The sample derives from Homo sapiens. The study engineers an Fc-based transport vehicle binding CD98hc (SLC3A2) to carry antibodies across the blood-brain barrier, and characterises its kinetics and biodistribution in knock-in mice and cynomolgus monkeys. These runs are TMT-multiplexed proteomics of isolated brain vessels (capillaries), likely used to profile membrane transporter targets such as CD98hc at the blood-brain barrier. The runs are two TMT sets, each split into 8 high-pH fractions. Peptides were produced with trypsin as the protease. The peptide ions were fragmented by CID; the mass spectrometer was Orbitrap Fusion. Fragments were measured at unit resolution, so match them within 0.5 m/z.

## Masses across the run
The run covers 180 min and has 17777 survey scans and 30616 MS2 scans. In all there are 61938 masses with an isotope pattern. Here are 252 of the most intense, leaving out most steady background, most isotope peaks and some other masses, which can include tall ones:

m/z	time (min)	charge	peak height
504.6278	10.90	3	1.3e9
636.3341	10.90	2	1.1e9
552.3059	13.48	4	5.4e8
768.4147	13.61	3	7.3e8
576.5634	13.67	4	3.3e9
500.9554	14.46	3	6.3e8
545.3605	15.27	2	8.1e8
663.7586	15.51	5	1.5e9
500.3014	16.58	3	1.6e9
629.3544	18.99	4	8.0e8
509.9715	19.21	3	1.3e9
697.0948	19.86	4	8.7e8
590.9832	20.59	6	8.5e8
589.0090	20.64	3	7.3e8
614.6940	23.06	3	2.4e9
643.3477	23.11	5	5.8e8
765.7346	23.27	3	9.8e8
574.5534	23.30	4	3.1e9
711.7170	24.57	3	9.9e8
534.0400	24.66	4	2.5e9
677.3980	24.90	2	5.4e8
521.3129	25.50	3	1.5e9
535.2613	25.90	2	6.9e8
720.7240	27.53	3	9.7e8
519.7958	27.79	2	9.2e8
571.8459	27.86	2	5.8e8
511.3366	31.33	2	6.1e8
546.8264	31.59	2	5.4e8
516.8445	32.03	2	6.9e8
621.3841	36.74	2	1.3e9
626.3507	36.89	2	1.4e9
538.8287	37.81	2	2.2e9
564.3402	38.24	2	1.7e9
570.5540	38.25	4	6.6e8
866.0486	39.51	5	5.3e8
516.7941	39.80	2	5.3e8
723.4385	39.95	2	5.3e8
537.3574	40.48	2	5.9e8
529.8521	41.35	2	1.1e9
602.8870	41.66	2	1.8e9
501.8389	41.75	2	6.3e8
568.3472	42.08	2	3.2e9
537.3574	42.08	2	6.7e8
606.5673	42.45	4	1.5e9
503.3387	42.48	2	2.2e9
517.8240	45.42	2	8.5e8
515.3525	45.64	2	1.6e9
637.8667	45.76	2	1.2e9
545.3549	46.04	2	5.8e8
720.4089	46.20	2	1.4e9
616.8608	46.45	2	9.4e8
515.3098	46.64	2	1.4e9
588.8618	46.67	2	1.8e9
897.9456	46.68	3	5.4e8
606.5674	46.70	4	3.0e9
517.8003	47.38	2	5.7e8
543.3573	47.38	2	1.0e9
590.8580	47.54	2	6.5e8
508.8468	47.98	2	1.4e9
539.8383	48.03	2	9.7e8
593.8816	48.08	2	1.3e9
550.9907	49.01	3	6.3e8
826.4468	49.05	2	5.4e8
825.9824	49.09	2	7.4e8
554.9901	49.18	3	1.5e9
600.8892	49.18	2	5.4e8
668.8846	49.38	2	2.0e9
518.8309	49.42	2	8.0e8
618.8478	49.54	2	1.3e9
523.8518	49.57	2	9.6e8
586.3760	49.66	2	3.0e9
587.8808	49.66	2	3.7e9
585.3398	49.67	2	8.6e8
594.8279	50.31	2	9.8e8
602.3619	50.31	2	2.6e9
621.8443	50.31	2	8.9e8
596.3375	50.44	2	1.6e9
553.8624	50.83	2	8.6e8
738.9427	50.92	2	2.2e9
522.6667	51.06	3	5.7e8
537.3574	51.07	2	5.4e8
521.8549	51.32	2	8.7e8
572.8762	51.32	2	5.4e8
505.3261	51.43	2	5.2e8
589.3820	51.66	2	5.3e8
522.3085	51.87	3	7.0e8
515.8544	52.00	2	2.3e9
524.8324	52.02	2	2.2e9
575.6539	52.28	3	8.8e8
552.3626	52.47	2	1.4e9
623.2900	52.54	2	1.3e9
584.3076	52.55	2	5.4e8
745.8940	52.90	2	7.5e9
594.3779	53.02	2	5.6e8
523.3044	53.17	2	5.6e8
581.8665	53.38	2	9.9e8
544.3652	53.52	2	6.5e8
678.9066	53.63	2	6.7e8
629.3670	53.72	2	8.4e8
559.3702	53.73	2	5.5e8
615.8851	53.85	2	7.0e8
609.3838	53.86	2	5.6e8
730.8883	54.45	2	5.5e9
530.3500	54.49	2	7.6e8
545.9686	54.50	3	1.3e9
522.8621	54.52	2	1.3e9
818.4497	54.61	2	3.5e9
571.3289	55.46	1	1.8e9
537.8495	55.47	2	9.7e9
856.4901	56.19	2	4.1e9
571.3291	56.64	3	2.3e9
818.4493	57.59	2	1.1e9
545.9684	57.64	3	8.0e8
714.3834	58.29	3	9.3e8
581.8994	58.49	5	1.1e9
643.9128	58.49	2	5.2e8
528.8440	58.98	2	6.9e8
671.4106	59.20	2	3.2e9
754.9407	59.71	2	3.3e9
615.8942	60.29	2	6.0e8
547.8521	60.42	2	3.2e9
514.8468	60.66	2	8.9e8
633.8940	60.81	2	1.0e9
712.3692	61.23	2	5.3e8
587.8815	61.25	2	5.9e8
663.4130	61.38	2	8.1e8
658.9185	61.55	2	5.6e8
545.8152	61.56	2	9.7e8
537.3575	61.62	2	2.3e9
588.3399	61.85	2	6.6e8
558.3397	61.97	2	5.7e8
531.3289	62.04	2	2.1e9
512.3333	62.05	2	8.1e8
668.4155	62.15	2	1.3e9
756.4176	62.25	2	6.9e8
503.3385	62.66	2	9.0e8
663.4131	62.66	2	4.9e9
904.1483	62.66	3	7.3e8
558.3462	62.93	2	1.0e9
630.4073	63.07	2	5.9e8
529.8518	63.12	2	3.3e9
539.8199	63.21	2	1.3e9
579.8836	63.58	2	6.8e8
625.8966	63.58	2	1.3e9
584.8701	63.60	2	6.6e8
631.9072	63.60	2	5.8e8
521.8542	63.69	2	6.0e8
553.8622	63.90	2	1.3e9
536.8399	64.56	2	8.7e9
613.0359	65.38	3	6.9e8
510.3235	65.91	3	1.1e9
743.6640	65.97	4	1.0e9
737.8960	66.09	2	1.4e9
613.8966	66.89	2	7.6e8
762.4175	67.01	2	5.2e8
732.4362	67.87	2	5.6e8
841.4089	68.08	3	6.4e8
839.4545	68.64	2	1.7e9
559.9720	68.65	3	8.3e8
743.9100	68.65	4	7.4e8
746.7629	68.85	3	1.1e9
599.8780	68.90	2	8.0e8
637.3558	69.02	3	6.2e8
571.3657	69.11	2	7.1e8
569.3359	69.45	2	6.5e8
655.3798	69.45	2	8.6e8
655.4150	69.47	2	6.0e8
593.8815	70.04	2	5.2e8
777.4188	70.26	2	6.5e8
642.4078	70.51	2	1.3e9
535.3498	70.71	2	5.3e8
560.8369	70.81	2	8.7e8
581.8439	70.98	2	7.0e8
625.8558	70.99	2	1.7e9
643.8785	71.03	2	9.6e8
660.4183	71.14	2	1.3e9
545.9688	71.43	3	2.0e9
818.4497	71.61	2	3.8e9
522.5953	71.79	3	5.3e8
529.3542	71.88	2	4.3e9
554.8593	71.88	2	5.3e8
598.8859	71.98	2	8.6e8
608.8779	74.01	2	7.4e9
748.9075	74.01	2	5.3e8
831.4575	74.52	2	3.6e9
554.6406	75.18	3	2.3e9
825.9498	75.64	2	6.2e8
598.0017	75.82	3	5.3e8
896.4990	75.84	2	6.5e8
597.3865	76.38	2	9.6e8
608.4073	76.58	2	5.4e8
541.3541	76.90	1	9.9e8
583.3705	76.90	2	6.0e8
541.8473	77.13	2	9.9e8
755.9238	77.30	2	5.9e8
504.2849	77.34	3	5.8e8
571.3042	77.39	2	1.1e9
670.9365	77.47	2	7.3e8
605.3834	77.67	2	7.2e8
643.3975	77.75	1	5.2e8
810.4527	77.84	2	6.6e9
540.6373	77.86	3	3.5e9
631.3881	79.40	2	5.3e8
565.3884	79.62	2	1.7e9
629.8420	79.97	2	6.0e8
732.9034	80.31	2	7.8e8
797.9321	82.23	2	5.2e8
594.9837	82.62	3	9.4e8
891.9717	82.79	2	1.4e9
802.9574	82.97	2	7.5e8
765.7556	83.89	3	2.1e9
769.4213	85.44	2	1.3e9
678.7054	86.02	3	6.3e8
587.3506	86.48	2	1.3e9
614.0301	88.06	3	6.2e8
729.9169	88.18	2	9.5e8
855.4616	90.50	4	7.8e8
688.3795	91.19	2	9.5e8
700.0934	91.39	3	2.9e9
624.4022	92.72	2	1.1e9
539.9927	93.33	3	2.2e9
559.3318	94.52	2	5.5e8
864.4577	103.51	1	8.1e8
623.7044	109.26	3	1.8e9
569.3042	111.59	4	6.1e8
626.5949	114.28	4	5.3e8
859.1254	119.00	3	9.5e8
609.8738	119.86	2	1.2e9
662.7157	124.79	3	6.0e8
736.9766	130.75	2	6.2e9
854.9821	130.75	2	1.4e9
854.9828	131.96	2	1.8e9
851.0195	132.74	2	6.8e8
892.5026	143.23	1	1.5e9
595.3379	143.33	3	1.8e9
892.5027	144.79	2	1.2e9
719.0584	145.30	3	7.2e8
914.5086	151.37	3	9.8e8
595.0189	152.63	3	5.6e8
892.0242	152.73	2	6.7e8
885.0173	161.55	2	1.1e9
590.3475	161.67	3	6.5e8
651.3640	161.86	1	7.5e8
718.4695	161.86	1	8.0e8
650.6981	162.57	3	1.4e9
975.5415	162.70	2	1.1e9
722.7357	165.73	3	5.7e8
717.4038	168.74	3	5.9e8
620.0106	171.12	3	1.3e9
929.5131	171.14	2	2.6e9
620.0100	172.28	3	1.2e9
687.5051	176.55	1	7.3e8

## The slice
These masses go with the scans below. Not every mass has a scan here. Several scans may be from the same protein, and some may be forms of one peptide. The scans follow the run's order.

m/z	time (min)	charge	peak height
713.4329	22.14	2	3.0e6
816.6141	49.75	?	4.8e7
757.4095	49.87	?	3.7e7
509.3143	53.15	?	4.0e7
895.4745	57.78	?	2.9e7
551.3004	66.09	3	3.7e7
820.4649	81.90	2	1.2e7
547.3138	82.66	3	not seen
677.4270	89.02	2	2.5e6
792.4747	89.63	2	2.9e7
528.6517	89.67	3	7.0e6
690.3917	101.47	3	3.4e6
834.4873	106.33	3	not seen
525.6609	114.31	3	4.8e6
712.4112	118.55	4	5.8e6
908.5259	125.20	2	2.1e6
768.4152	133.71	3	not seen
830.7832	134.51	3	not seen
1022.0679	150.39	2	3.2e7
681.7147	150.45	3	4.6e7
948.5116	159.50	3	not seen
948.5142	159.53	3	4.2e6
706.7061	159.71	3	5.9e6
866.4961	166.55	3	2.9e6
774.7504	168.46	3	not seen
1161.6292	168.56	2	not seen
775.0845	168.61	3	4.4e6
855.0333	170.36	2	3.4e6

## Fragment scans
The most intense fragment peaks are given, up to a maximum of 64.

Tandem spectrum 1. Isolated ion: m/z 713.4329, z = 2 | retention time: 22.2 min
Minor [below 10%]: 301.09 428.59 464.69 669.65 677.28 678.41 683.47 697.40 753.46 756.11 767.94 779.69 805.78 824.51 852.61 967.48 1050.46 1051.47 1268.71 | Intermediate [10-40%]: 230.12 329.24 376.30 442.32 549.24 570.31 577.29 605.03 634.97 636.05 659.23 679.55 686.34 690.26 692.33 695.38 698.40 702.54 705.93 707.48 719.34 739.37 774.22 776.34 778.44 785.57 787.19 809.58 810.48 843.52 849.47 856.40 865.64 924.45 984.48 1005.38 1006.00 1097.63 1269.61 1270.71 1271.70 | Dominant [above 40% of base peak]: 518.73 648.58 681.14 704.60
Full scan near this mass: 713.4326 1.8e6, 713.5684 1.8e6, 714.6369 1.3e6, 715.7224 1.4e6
Proposed peptide: [+229.1629]-VLQHAASNK[+229.1629] (near certain)
Fragment annotation: 329.24: b1 | 376.30: y1 | 428.59: y6^2 | 442.32: b2 | 570.31: b3 | 577.29: y3 | 648.58: y4 | 704.60: p-H2O^2 | 707.48: b4 | 719.34: y5 | 778.44: b5 | 849.47: b6 | 856.40: y6 | 967.48: y7-NH3 | 984.48: y7 | 1050.46: b8 | 1097.63: y8

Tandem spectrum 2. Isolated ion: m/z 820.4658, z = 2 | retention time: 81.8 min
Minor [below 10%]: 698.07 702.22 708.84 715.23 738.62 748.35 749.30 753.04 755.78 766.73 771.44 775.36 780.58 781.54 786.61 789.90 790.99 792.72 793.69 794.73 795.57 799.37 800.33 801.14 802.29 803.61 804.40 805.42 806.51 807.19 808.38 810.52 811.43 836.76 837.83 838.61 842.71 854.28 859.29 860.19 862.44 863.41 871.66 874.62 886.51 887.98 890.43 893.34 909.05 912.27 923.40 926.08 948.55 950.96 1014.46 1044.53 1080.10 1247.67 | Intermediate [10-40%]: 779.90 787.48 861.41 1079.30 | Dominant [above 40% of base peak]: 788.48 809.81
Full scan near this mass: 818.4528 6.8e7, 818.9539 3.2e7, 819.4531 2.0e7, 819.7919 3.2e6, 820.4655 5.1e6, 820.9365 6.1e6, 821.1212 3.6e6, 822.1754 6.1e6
Proposed peptide: [+229.1629]-VAGM[+15.9949]LQSFQGK[+229.1629] (likely)
Fragment annotation: 795.57: y5 | 1247.67: b10-NH3

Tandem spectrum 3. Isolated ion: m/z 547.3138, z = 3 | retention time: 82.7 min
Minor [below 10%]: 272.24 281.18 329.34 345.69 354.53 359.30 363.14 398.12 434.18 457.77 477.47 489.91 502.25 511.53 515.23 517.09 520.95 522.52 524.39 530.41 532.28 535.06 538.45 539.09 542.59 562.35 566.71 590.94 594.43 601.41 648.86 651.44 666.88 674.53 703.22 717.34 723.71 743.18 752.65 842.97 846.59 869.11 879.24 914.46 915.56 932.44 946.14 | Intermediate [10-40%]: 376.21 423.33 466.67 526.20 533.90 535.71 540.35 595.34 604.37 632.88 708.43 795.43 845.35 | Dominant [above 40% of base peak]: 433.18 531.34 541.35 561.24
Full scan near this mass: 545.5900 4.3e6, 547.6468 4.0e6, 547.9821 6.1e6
Proposed peptide: [+229.1629]-VAGM[+15.9949]LQSFQGK[+229.1629] (near certain)
Fragment annotation: 376.21: y1 | 423.33: b6^2 | 433.18: y2 | 434.18: y2 13C | 457.77: b7-H2O^2 | 466.67: b7^2 | 531.34: b8-H2O^2 | 540.35: b8^2 | 541.35: p-H2O^3 | 561.24: y3 | 562.35: y3 13C | 595.34: b9-H2O^2 | 604.37: b4 or b9^2 | 632.88: b10^2 | 708.43: y4 | 717.34: b5 | 795.43: y5 | 845.35: b6 | 932.44: b7

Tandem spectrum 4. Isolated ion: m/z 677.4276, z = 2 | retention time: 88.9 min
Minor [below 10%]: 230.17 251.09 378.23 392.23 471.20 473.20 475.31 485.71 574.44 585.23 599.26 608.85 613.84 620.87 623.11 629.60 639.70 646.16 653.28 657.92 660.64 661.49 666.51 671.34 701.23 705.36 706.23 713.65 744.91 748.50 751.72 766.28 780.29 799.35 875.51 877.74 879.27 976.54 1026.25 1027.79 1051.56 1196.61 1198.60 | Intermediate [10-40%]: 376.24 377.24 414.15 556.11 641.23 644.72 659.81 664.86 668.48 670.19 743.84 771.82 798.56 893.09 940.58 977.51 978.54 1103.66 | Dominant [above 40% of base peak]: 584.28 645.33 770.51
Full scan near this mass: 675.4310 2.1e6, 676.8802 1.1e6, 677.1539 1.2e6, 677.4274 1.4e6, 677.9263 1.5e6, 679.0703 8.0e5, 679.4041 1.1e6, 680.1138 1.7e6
Proposed peptide: LHYGLPVVVK[+229.1629] (near certain)
Fragment annotation: 251.09: b2 | 376.24: y1 | 414.15: b3 | 471.20: b4 | 475.31: y2 | 574.44: y3 | 584.28: b5 | 585.23: b5 13C | 620.87: y9^2 | 668.48: p-H2O^2 | 770.51: y5 | 780.29: b7 | 940.58: y7 | 1103.66: y8

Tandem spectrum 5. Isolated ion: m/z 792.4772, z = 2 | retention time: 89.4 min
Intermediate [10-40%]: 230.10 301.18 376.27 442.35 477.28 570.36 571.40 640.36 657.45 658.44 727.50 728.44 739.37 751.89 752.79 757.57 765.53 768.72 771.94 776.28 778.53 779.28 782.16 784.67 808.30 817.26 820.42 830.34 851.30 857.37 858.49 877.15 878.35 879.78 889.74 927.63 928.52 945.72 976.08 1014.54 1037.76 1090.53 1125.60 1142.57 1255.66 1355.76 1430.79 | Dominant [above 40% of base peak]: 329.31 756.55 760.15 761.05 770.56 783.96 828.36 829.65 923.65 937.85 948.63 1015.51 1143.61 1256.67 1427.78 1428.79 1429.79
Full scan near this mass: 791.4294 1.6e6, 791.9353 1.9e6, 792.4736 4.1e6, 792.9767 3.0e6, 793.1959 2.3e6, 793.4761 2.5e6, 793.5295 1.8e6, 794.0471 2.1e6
Proposed peptide: [+229.1629]-VIQSVTSYTK[+229.1629] (near certain)
Fragment annotation: 301.18: a1 | 329.31: b1 | 376.27: y1 | 442.35: b2 | 477.28: y2 | 570.36: b3 | 640.36: y3 or b4-NH3 | 657.45: b4 | 727.50: y4 | 739.37: b5-NH3 | 756.55: b5 | 828.36: y5 | 857.37: b6 | 927.63: y6 | 1014.54: y7 | 1090.53: b8-NH3 | 1125.60: y8-NH3 | 1142.57: y8 | 1255.66: y9

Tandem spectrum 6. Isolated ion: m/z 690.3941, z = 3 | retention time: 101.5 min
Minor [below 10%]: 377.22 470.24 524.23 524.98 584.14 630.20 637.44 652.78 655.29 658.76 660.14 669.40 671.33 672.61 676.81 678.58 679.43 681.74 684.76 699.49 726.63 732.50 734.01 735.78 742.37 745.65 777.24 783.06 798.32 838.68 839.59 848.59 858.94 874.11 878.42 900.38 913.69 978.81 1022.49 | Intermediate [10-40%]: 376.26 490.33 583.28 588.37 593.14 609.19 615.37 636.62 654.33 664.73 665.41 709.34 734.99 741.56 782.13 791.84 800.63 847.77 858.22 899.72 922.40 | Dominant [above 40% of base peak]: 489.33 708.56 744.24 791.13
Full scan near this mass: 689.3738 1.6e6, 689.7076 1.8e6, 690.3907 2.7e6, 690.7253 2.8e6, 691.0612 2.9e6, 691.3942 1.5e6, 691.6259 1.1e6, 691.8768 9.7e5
Proposed peptide: ILQDIASGSHPFSQVLK[+229.1629] (near certain)
Fragment annotation: 376.26: y1 | 377.22: y1 13C | 470.24: b4 | 489.33: y2 | 490.33: y2 13C | 583.28: b5 | 588.37: y3 | 593.14: y8^2 | 615.37: y15^3 | 636.62: y9^2 | 654.33: b6 | 655.29: b6 13C | 664.73: y10^2 | 708.56: y11^2 | 732.50: b14-H2O^2 | 734.99: y12-H2O^2 | 741.56: b14^2 | 744.24: y12^2 | 791.13: b15^2 | 798.32: b8 | 800.63: y13^2 | 847.77: b16^2 | 858.22: y14^2 | 922.40: y15^2 | 1022.49: b10

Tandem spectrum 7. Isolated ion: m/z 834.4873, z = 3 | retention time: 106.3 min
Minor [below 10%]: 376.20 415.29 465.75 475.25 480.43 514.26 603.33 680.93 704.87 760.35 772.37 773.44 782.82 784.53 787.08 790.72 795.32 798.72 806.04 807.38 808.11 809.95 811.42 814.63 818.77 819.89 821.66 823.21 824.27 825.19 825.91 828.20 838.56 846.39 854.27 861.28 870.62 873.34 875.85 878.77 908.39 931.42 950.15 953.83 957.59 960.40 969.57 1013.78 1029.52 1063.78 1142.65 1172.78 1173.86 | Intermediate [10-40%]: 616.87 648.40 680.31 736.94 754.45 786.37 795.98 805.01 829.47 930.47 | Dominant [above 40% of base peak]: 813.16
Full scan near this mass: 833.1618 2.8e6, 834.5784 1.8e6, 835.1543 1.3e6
Proposed peptide: [+229.1629]-WK[+229.1629]PVGM[+15.9949]ADLVTPEQVK[+229.1629] (near certain)
Fragment annotation: 376.20: y1 | 465.75: y6^2 | 475.25: y2 | 603.33: y3 | 680.31: b8^2 | 736.94: b9^2 | 773.44: b2 | 786.37: b10^2 | 807.38: y13-H2O^2 | 811.42: y5-H2O | 829.47: y5 | 870.62: b3 | 930.47: y6 | 931.42: y6 13C | 950.15: b13^2 | 969.57: b4 | 1029.52: y7 | 1142.65: y8

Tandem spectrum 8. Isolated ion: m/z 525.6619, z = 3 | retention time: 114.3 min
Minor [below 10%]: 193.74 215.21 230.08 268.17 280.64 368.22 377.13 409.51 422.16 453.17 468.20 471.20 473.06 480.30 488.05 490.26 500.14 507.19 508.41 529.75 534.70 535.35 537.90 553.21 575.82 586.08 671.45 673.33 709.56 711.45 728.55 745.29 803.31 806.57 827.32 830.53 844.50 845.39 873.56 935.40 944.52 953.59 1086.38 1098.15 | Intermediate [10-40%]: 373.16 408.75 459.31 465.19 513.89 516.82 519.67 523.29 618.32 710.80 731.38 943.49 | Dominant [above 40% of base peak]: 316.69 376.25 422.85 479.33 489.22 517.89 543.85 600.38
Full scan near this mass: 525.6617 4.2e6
Proposed peptide: [+229.1629]-RMDLVLELK[+229.1629] (near certain)
Fragment annotation: 316.69: b3^2 | 373.16: b4^2 | 376.25: y1 | 377.13: y1 13C | 422.85: b5^2 | 471.20: y2-H2O | 479.33: b6^2 | 489.22: y2 | 490.26: y2 13C | 500.14: b2-NH3 | 519.67: p-H2O^3 | 529.75: y7^2 | 543.85: b7^2 | 600.38: b8^2 | 618.32: y3 | 731.38: y4 | 745.29: b4 | 827.32: b5-NH3 | 830.53: y5 | 844.50: b5 | 845.39: b5 13C | 943.49: y6 | 944.52: y6 13C

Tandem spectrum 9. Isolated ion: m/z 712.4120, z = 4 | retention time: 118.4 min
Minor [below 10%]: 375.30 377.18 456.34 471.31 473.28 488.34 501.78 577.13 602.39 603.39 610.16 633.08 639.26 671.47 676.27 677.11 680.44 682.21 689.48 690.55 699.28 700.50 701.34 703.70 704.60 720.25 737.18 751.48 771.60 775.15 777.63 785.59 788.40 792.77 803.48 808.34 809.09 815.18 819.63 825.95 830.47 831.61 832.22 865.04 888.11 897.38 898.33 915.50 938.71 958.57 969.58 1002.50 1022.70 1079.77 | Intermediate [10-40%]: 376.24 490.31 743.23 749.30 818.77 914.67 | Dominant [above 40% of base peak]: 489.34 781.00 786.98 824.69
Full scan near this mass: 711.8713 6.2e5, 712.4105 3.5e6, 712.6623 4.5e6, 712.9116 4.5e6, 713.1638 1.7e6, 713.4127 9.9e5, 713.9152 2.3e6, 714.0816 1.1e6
Proposed peptide: no reliable match

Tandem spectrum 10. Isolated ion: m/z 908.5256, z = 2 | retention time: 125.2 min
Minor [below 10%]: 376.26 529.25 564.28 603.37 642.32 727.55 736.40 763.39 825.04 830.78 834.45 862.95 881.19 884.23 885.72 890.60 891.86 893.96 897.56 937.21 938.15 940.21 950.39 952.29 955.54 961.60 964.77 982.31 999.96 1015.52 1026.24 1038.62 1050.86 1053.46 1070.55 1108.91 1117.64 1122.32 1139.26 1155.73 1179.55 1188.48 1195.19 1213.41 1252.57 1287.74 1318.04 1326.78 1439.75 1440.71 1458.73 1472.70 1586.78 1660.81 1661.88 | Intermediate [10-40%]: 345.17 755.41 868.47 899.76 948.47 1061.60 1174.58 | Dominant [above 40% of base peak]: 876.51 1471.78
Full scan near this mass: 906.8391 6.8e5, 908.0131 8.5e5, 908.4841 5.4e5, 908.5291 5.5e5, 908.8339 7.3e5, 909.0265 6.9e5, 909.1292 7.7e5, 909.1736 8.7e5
Proposed peptide: [+229.1629]-DPSLLINAC[+57.0215]LNK[+229.1629] (near certain)
Fragment annotation: 345.17: b1 | 376.26: y1 | 529.25: b3 | 603.37: y3 | 642.32: b4 | 736.40: y11^2 | 755.41: b5 | 763.39: y4 | 834.45: y5 | 868.47: b6 | 899.76: p-H2O^2 | 948.47: y6 | 1053.46: b8 | 1061.60: y7 | 1174.58: y8 | 1287.74: y9 | 1326.78: b10 | 1440.71: b11 | 1471.78: y11 | 1472.70: y11 13C

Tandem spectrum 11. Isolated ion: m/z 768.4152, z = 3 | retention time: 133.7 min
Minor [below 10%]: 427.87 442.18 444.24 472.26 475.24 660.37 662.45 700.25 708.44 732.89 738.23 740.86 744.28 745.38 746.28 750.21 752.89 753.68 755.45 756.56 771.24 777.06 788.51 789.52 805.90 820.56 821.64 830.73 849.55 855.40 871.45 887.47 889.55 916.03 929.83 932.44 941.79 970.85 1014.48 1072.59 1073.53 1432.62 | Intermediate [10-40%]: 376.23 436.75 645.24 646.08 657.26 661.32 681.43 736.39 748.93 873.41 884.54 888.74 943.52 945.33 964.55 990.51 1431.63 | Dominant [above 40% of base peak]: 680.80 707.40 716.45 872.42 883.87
Proposed peptide: [+229.1629]-GGGFLPMTPMAAAPEGNVK[+229.1629] (near certain)
Fragment annotation: 376.23: y1 | 436.75: y6^2 | 472.26: y7^2 | 475.24: y2 | 645.24: b11^2 | 657.26: y11^2 | 661.32: b5 | 662.45: b5 13C | 680.80: b12^2 | 707.40: b13-H2O^2 | 716.45: b13^2 | 855.40: y6-NH3 | 871.45: b7-H2O | 872.42: y6 | 873.41: y6 13C | 943.52: y7 | 964.55: b18^2 | 990.51: b8 | 1014.48: y8 | 1431.63: b13 | 1432.62: b13 13C

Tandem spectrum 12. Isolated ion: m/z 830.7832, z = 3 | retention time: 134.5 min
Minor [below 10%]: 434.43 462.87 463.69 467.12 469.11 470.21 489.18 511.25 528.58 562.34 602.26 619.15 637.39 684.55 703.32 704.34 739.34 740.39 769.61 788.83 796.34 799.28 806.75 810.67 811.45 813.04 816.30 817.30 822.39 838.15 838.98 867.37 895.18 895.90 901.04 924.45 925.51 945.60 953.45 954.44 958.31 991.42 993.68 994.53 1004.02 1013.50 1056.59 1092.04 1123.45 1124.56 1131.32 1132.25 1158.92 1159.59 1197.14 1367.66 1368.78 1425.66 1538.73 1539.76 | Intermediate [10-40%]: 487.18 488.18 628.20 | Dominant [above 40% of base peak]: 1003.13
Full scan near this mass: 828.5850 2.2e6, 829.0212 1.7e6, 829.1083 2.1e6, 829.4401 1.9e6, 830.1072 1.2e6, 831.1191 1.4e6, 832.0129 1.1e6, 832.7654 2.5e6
Proposed peptide: [+229.1629]-PAIVEAGGMQALGLHLTDPSQR (near certain)
Fragment annotation: 487.18: y4 | 488.18: y4 13C | 628.20: b11^2 | 703.32: y6 | 704.34: y6 13C | 816.30: y7 | 817.30: y7 13C | 838.15: b15^2 | 924.45: b8 | 953.45: y8 | 993.68: b18-H2O^2 | 1123.45: y10

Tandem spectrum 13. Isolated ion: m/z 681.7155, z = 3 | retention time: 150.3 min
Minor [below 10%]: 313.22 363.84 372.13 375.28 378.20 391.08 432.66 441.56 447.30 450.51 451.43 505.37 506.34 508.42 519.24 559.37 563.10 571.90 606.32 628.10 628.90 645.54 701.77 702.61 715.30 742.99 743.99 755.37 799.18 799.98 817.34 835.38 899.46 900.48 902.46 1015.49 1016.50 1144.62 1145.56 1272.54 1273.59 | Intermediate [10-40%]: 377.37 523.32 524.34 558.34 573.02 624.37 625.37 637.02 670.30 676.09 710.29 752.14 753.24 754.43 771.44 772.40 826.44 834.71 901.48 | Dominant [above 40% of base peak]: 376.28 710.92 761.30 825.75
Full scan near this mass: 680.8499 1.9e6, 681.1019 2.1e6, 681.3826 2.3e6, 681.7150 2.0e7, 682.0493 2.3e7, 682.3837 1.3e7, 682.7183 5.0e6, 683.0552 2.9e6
Proposed peptide: [+229.1629]-TLNPVFNEQFTFK[+229.1629] (near certain)
Fragment annotation: 376.28: y1 | 377.37: y1 13C | 451.43: b6^2 | 505.37: y2-H2O | 508.42: b7^2 | 523.32: y2 | 524.34: y2 13C | 558.34: b3 | 559.37: b3 13C | 571.90: y7^2 | 573.02: b8^2 | 606.32: y3-H2O | 624.37: y3 | 625.37: y3 13C | 637.02: b9^2 | 645.54: y8^2 | 676.09: p-H2O^3 | 710.29: b10^2 | 752.14: b11-H2O^2 | 754.43: b5 | 755.37: b5 13C | 761.30: b11^2 | 771.44: y4 | 772.40: y4 13C | 825.75: b12-H2O^2 | 834.71: b12^2 | 899.46: y5 | 901.48: b6 | 902.46: b6 13C | 1015.49: b7 | 1144.62: b8

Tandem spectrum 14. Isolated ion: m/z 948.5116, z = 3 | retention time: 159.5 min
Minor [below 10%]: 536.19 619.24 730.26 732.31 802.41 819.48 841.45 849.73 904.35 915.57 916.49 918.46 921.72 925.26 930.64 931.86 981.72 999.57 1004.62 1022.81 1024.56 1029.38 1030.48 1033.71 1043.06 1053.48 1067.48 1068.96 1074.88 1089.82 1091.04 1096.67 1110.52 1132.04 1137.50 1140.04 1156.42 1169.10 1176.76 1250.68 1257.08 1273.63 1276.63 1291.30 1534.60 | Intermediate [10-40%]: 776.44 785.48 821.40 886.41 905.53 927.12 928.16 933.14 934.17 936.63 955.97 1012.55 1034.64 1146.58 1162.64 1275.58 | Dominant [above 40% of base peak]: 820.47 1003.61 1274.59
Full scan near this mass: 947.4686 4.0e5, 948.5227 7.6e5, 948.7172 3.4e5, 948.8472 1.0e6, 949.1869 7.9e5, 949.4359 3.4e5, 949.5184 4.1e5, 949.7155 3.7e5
Proposed peptide: [+229.1629]-VTNSVSSELQPYFQTLPVM[+15.9949]TK[+229.1629] (near certain)
Fragment annotation: 730.26: b5 | 776.44: y11-H2O^2 | 785.48: y11^2 | 802.41: y5-H2O | 820.47: y5 | 821.40: y5 13C | 841.45: b13^2 | 849.73: y12^2 | 886.41: b7-H2O | 904.35: b7 | 905.53: b14^2 | 915.57: y6-H2O | 955.97: b15^2 | 1003.61: b16-H2O^2 | 1012.55: b16^2 | 1033.71: b8 | 1034.64: y7 | 1110.52: b18^2 | 1146.58: b9 | 1162.64: y8 | 1274.59: b10 | 1275.58: b10 13C | 1534.60: b12

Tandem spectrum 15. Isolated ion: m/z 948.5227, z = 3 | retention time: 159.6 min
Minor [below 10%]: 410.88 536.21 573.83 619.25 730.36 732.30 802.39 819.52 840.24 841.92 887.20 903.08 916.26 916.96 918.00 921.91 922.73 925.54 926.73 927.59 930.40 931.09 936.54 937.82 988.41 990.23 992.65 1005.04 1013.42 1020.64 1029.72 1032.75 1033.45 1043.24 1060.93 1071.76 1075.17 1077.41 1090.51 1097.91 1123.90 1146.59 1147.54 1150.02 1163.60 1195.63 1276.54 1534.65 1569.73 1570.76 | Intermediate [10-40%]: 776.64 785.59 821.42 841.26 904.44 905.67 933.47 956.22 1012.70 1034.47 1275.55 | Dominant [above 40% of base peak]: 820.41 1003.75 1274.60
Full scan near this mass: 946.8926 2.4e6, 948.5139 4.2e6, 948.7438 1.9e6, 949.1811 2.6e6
Same precursor as scan 14 and at about the same time. Recurring here: scan 14's b10, b12, b13^2, b15^2, b16^2, y5, y7 and y11^2.
Proposed peptide: [+229.1629]-VTNSVSSELQPYFQTLPVM[+15.9949]TK[+229.1629] (very likely)
Fragment annotation: 730.36: b5 | 776.64: y11-H2O^2 | 785.59: y11^2 | 802.39: y5-H2O | 820.41: y5 | 821.42: y5 13C | 841.26: b13^2 | 904.44: b7 | 933.47: y6 | 956.22: b15^2 | 1003.75: b16-H2O^2 | 1005.04: y15-H2O^2 | 1012.70: b16^2 | 1033.45: b8 | 1034.47: y7 | 1060.93: b17^2 | 1146.59: b9 | 1147.54: b9 13C | 1274.60: b10 | 1275.55: b10 13C | 1534.65: b12 | 1569.73: y11 | 1570.76: y11 13C

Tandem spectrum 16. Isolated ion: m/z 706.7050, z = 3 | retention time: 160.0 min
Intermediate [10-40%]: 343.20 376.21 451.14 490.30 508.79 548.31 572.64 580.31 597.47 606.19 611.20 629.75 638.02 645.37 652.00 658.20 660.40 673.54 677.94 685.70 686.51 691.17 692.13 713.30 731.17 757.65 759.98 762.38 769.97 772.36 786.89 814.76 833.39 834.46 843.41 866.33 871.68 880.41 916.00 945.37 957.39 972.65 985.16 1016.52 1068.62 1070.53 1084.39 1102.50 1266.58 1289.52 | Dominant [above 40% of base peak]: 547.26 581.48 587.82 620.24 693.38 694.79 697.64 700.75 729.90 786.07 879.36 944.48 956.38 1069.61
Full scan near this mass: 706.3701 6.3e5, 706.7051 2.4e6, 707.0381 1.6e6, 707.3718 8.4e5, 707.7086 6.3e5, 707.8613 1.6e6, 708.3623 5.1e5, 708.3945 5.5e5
Proposed peptide: [+229.1629]-WLSNVDGTHWLEYIR (near certain)
Fragment annotation: 451.14: y3 | 508.79: y7^2 | 580.31: y4 | 587.82: y9^2 | 620.24: b9^2 | 645.37: y10^2 | 693.38: y5 | 694.79: y11^2 | 700.75: p-H2O^3 | 713.30: b10^2 or b4-NH3 | 769.97: b11^2 | 834.46: b12^2 | 879.36: y6 | 880.41: y6 13C | 916.00: b13^2 | 944.48: b6 | 945.37: b6 13C | 972.65: b14^2 | 1016.52: y7 | 1102.50: b8 | 1289.52: y10

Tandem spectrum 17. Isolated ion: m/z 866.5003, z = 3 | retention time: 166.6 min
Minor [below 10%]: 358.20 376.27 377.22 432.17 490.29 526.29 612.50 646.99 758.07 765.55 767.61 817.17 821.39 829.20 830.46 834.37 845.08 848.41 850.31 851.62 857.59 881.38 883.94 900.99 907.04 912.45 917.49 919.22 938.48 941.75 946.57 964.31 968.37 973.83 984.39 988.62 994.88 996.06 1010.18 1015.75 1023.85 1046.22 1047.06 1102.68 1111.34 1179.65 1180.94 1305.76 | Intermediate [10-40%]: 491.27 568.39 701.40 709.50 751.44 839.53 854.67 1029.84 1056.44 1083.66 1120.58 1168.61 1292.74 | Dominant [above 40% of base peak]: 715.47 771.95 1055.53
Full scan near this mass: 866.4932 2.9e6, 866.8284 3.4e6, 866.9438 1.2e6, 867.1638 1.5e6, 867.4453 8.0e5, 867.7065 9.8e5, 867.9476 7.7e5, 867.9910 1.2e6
Proposed peptide: [+229.1629]-QPIPSEGLQLHLPQVLADAVSR (very likely)
Fragment annotation: 358.20: b1 | 432.17: y4 | 568.39: b3 | 646.99: b10^2 | 701.40: y13-NH3^2 or y13-H2O^2 | 715.47: b11^2 | 771.95: b12^2 | 881.38: b6 | 938.48: b7 | 1015.75: y19^2 | 1055.53: y10 | 1056.44: y10 13C | 1083.66: b18^2 | 1120.58: y21^2 | 1168.61: y11 or b20^2 | 1179.65: b9 | 1292.74: b10 | 1305.76: y12

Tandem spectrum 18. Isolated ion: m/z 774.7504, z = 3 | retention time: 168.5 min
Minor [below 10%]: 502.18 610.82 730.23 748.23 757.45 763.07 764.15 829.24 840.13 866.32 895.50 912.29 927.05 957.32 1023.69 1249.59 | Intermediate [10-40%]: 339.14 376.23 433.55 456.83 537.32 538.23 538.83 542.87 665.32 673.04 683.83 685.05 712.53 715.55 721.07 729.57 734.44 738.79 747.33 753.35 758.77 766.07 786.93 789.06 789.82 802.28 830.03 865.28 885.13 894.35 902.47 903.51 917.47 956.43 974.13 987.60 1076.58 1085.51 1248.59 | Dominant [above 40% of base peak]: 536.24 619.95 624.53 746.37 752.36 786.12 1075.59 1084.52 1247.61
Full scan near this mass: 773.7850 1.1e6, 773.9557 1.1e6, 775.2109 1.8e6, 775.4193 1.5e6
Proposed peptide: [+229.1629]-C[+57.0215]GWIPIQYPIISEC[+57.0215]K[+229.1629] (near certain)
Fragment annotation: 376.23: y1 | 536.24: y2 | 537.32: y2 13C | 538.23: y7^2 | 542.87: b7^2 | 610.82: y8-H2O^2 | 619.95: y8^2 | 624.53: b8^2 | 665.32: y3 | 673.04: b9^2 | 683.83: y9^2 | 729.57: b10^2 | 746.37: b4 | 747.33: b4 13C | 752.36: y4 | 753.35: y4 13C | 786.12: b11^2 | 789.06: y11^2 | 865.28: y5 | 866.32: y5 13C | 885.13: b13-H2O^2 | 956.43: b6 | 957.32: b6 13C | 974.13: b14^2 | 1075.59: y7 | 1076.58: y7 13C | 1084.52: b7 | 1085.51: b7 13C | 1247.61: b8 | 1248.59: b8 13C

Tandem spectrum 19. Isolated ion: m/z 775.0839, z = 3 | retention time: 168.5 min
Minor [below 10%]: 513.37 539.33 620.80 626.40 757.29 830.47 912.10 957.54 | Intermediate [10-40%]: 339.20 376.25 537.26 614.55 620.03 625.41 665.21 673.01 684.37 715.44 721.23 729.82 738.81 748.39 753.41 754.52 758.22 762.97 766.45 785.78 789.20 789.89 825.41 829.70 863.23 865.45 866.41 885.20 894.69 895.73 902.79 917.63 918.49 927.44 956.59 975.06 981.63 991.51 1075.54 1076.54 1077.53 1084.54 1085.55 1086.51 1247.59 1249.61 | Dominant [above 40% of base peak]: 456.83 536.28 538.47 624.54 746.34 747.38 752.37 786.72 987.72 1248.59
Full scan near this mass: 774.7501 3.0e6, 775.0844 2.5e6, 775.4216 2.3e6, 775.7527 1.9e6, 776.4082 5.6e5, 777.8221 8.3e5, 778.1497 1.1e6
Proposed peptide: [+229.1629]-C[+57.0215]GWIPIQYPIISEC[+57.0215]K[+229.1629] via the M+1 peak (likely); or [+229.1629]-C[+57.0215]GWIPIQ[+0.9840]YPIISEC[+57.0215]K[+229.1629] (long shot)
The extra dalton could be deamidation or an isotope peak.
Fragment annotation (best match): 376.25: y1 | 536.28: y2 | 537.26: y2 13C | 538.47: y7^2 | 620.03: y8^2 | 624.54: b8^2 | 665.21: y3 | 673.01: b9^2 | 729.82: b10^2 | 746.34: b4 | 752.37: y4 | 753.41: y4 13C | 789.20: y11^2 | 825.41: b5-H2O | 829.70: b12^2 | 865.45: y5 | 866.41: y5 13C | 956.59: b6 | 957.54: b6 13C | 1075.54: y7 | 1084.54: b7 | 1247.59: b8

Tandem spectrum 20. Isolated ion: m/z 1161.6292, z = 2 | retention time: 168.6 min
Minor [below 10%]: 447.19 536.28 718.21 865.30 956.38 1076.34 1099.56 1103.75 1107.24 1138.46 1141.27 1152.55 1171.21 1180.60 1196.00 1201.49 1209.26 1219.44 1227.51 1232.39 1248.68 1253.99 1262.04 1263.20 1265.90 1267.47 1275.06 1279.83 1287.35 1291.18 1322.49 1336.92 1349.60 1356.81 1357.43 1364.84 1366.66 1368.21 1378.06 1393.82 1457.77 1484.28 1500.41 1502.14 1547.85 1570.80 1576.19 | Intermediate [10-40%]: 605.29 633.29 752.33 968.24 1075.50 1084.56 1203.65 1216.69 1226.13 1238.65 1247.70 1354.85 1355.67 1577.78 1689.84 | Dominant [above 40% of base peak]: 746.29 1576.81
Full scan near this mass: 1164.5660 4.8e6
Same neutral mass as scan 18, at another charge and at about the same time. Recurring here: that scan's b4, b6, b7, b8, y2, y4, y5 and y7.
Proposed peptide: [+229.1629]-C[+57.0215]GWIPIQYPIISEC[+57.0215]K[+229.1629] (near certain)
Fragment annotation: 447.19: b2 | 536.28: y2 | 605.29: a3 | 633.29: b3 | 746.29: b4 | 752.33: y4 | 865.30: y5 | 956.38: b6 | 1075.50: y7 | 1076.34: y7 13C | 1084.56: b7 | 1152.55: p-H2O^2 | 1238.65: y8 | 1247.70: b8 | 1248.68: b8 13C | 1349.60: y9-NH3 | 1366.66: y9 | 1457.77: b10 | 1570.80: b11 | 1576.81: y11 | 1577.78: y11 13C | 1689.84: y12

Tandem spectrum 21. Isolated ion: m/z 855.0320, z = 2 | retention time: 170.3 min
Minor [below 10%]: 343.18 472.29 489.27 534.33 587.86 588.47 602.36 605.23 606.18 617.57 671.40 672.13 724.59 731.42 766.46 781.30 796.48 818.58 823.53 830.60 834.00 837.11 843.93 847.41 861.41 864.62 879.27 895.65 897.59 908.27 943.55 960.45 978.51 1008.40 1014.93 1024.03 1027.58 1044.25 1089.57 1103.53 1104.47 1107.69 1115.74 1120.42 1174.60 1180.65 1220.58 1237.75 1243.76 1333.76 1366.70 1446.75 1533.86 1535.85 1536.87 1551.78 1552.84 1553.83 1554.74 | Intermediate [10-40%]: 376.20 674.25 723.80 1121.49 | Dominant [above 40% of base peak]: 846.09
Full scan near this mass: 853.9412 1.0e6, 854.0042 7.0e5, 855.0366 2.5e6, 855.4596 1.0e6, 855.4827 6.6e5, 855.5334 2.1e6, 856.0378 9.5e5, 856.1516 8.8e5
Proposed peptide: [+229.1629]-LEPIVNLLPDK[+229.1629] (near certain)
Fragment annotation: 343.18: b1 | 376.20: y1 | 472.29: b2 | 781.30: b5 | 796.48: y5-H2O | 846.09: p-H2O^2 | 1027.58: y7 | 1121.49: b8 | 1237.75: y9 | 1333.76: b10 | 1366.70: y10

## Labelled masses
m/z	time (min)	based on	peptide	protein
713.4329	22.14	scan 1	[+229.1629]-VLQHAASNK[+229.1629]	IQGAP2
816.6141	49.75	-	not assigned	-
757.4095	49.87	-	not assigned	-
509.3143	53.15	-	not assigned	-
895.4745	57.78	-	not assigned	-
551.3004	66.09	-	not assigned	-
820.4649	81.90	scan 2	[+229.1629]-VAGM[+15.9949]LQSFQGK[+229.1629] (uncertain)	NDUFS1, if the peptide is right
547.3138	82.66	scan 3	[+229.1629]-VAGM[+15.9949]LQSFQGK[+229.1629]	NDUFS1
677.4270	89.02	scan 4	LHYGLPVVVK[+229.1629]	CTNNB1
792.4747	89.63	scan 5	[+229.1629]-VIQSVTSYTK[+229.1629]	DNAJC6
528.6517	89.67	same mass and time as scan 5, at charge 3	[+229.1629]-VIQSVTSYTK[+229.1629]	DNAJC6
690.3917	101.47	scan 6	ILQDIASGSHPFSQVLK[+229.1629]	NDUFS1
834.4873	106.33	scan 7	[+229.1629]-WK[+229.1629]PVGM[+15.9949]ADLVTPEQVK[+229.1629]	DNAJC6
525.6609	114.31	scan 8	[+229.1629]-RMDLVLELK[+229.1629]	ITPR1
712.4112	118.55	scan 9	not assigned	-
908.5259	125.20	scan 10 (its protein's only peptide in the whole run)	[+229.1629]-DPSLLINAC[+57.0215]LNK[+229.1629]	WDR13 (rests on one peptide)
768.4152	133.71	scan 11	[+229.1629]-GGGFLPMTPMAAAPEGNVK[+229.1629]	ITPR1
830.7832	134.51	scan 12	[+229.1629]-PAIVEAGGMQALGLHLTDPSQR	CTNNB1
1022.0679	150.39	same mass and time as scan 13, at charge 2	[+229.1629]-TLNPVFNEQFTFK[+229.1629]	SYT1
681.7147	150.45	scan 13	[+229.1629]-TLNPVFNEQFTFK[+229.1629]	SYT1
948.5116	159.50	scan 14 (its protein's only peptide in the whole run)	[+229.1629]-VTNSVSSELQPYFQTLPVM[+15.9949]TK[+229.1629]	BPI (rests on one peptide)
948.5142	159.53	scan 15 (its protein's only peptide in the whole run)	[+229.1629]-VTNSVSSELQPYFQTLPVM[+15.9949]TK[+229.1629]	BPI (rests on one peptide)
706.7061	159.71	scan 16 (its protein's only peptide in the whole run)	[+229.1629]-WLSNVDGTHWLEYIR	MTMR1 (rests on one peptide)
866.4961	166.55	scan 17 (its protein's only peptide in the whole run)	[+229.1629]-QPIPSEGLQLHLPQVLADAVSR	ADARB1 (rests on one peptide)
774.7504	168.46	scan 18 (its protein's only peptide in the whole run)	[+229.1629]-C[+57.0215]GWIPIQYPIISEC[+57.0215]K[+229.1629]	NOG (rests on one peptide)
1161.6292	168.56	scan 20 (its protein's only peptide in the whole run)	[+229.1629]-C[+57.0215]GWIPIQYPIISEC[+57.0215]K[+229.1629]	NOG (rests on one peptide)
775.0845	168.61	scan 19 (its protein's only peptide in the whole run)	[+229.1629]-C[+57.0215]GWIPIQYPIISEC[+57.0215]K[+229.1629] via the M+1 peak (uncertain)	NOG (rests on one peptide)
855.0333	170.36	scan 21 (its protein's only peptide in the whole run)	[+229.1629]-LEPIVNLLPDK[+229.1629]	RMC1 (rests on one peptide)

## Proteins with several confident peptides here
- Scans 3 and 6: 2 peptides of NADH-ubiquinone oxidoreductase 75 kDa subunit, mitochondrial (NDUFS1, P28331). These scans cover residues 326-336 and 451-467 of its 727 residues. Scan 2 may belong here too.
- Scans 4 and 12: 2 peptides of Catenin beta-1 (CTNNB1, P35222). These scans cover residues 355-376 and 487-496 of its 781 residues.
- Scans 5 and 7: 2 peptides of Auxilin (DNAJC6, O75061). These scans cover residues 52-61 and 851-866 of its 913 residues.
- Scans 8 and 11: 2 peptides of Inositol 1,4,5-trisphosphate-gated calcium channel ITPR1 (ITPR1, Q14643). These scans cover residues 948-966 and 2089-2097 of its 2758 residues.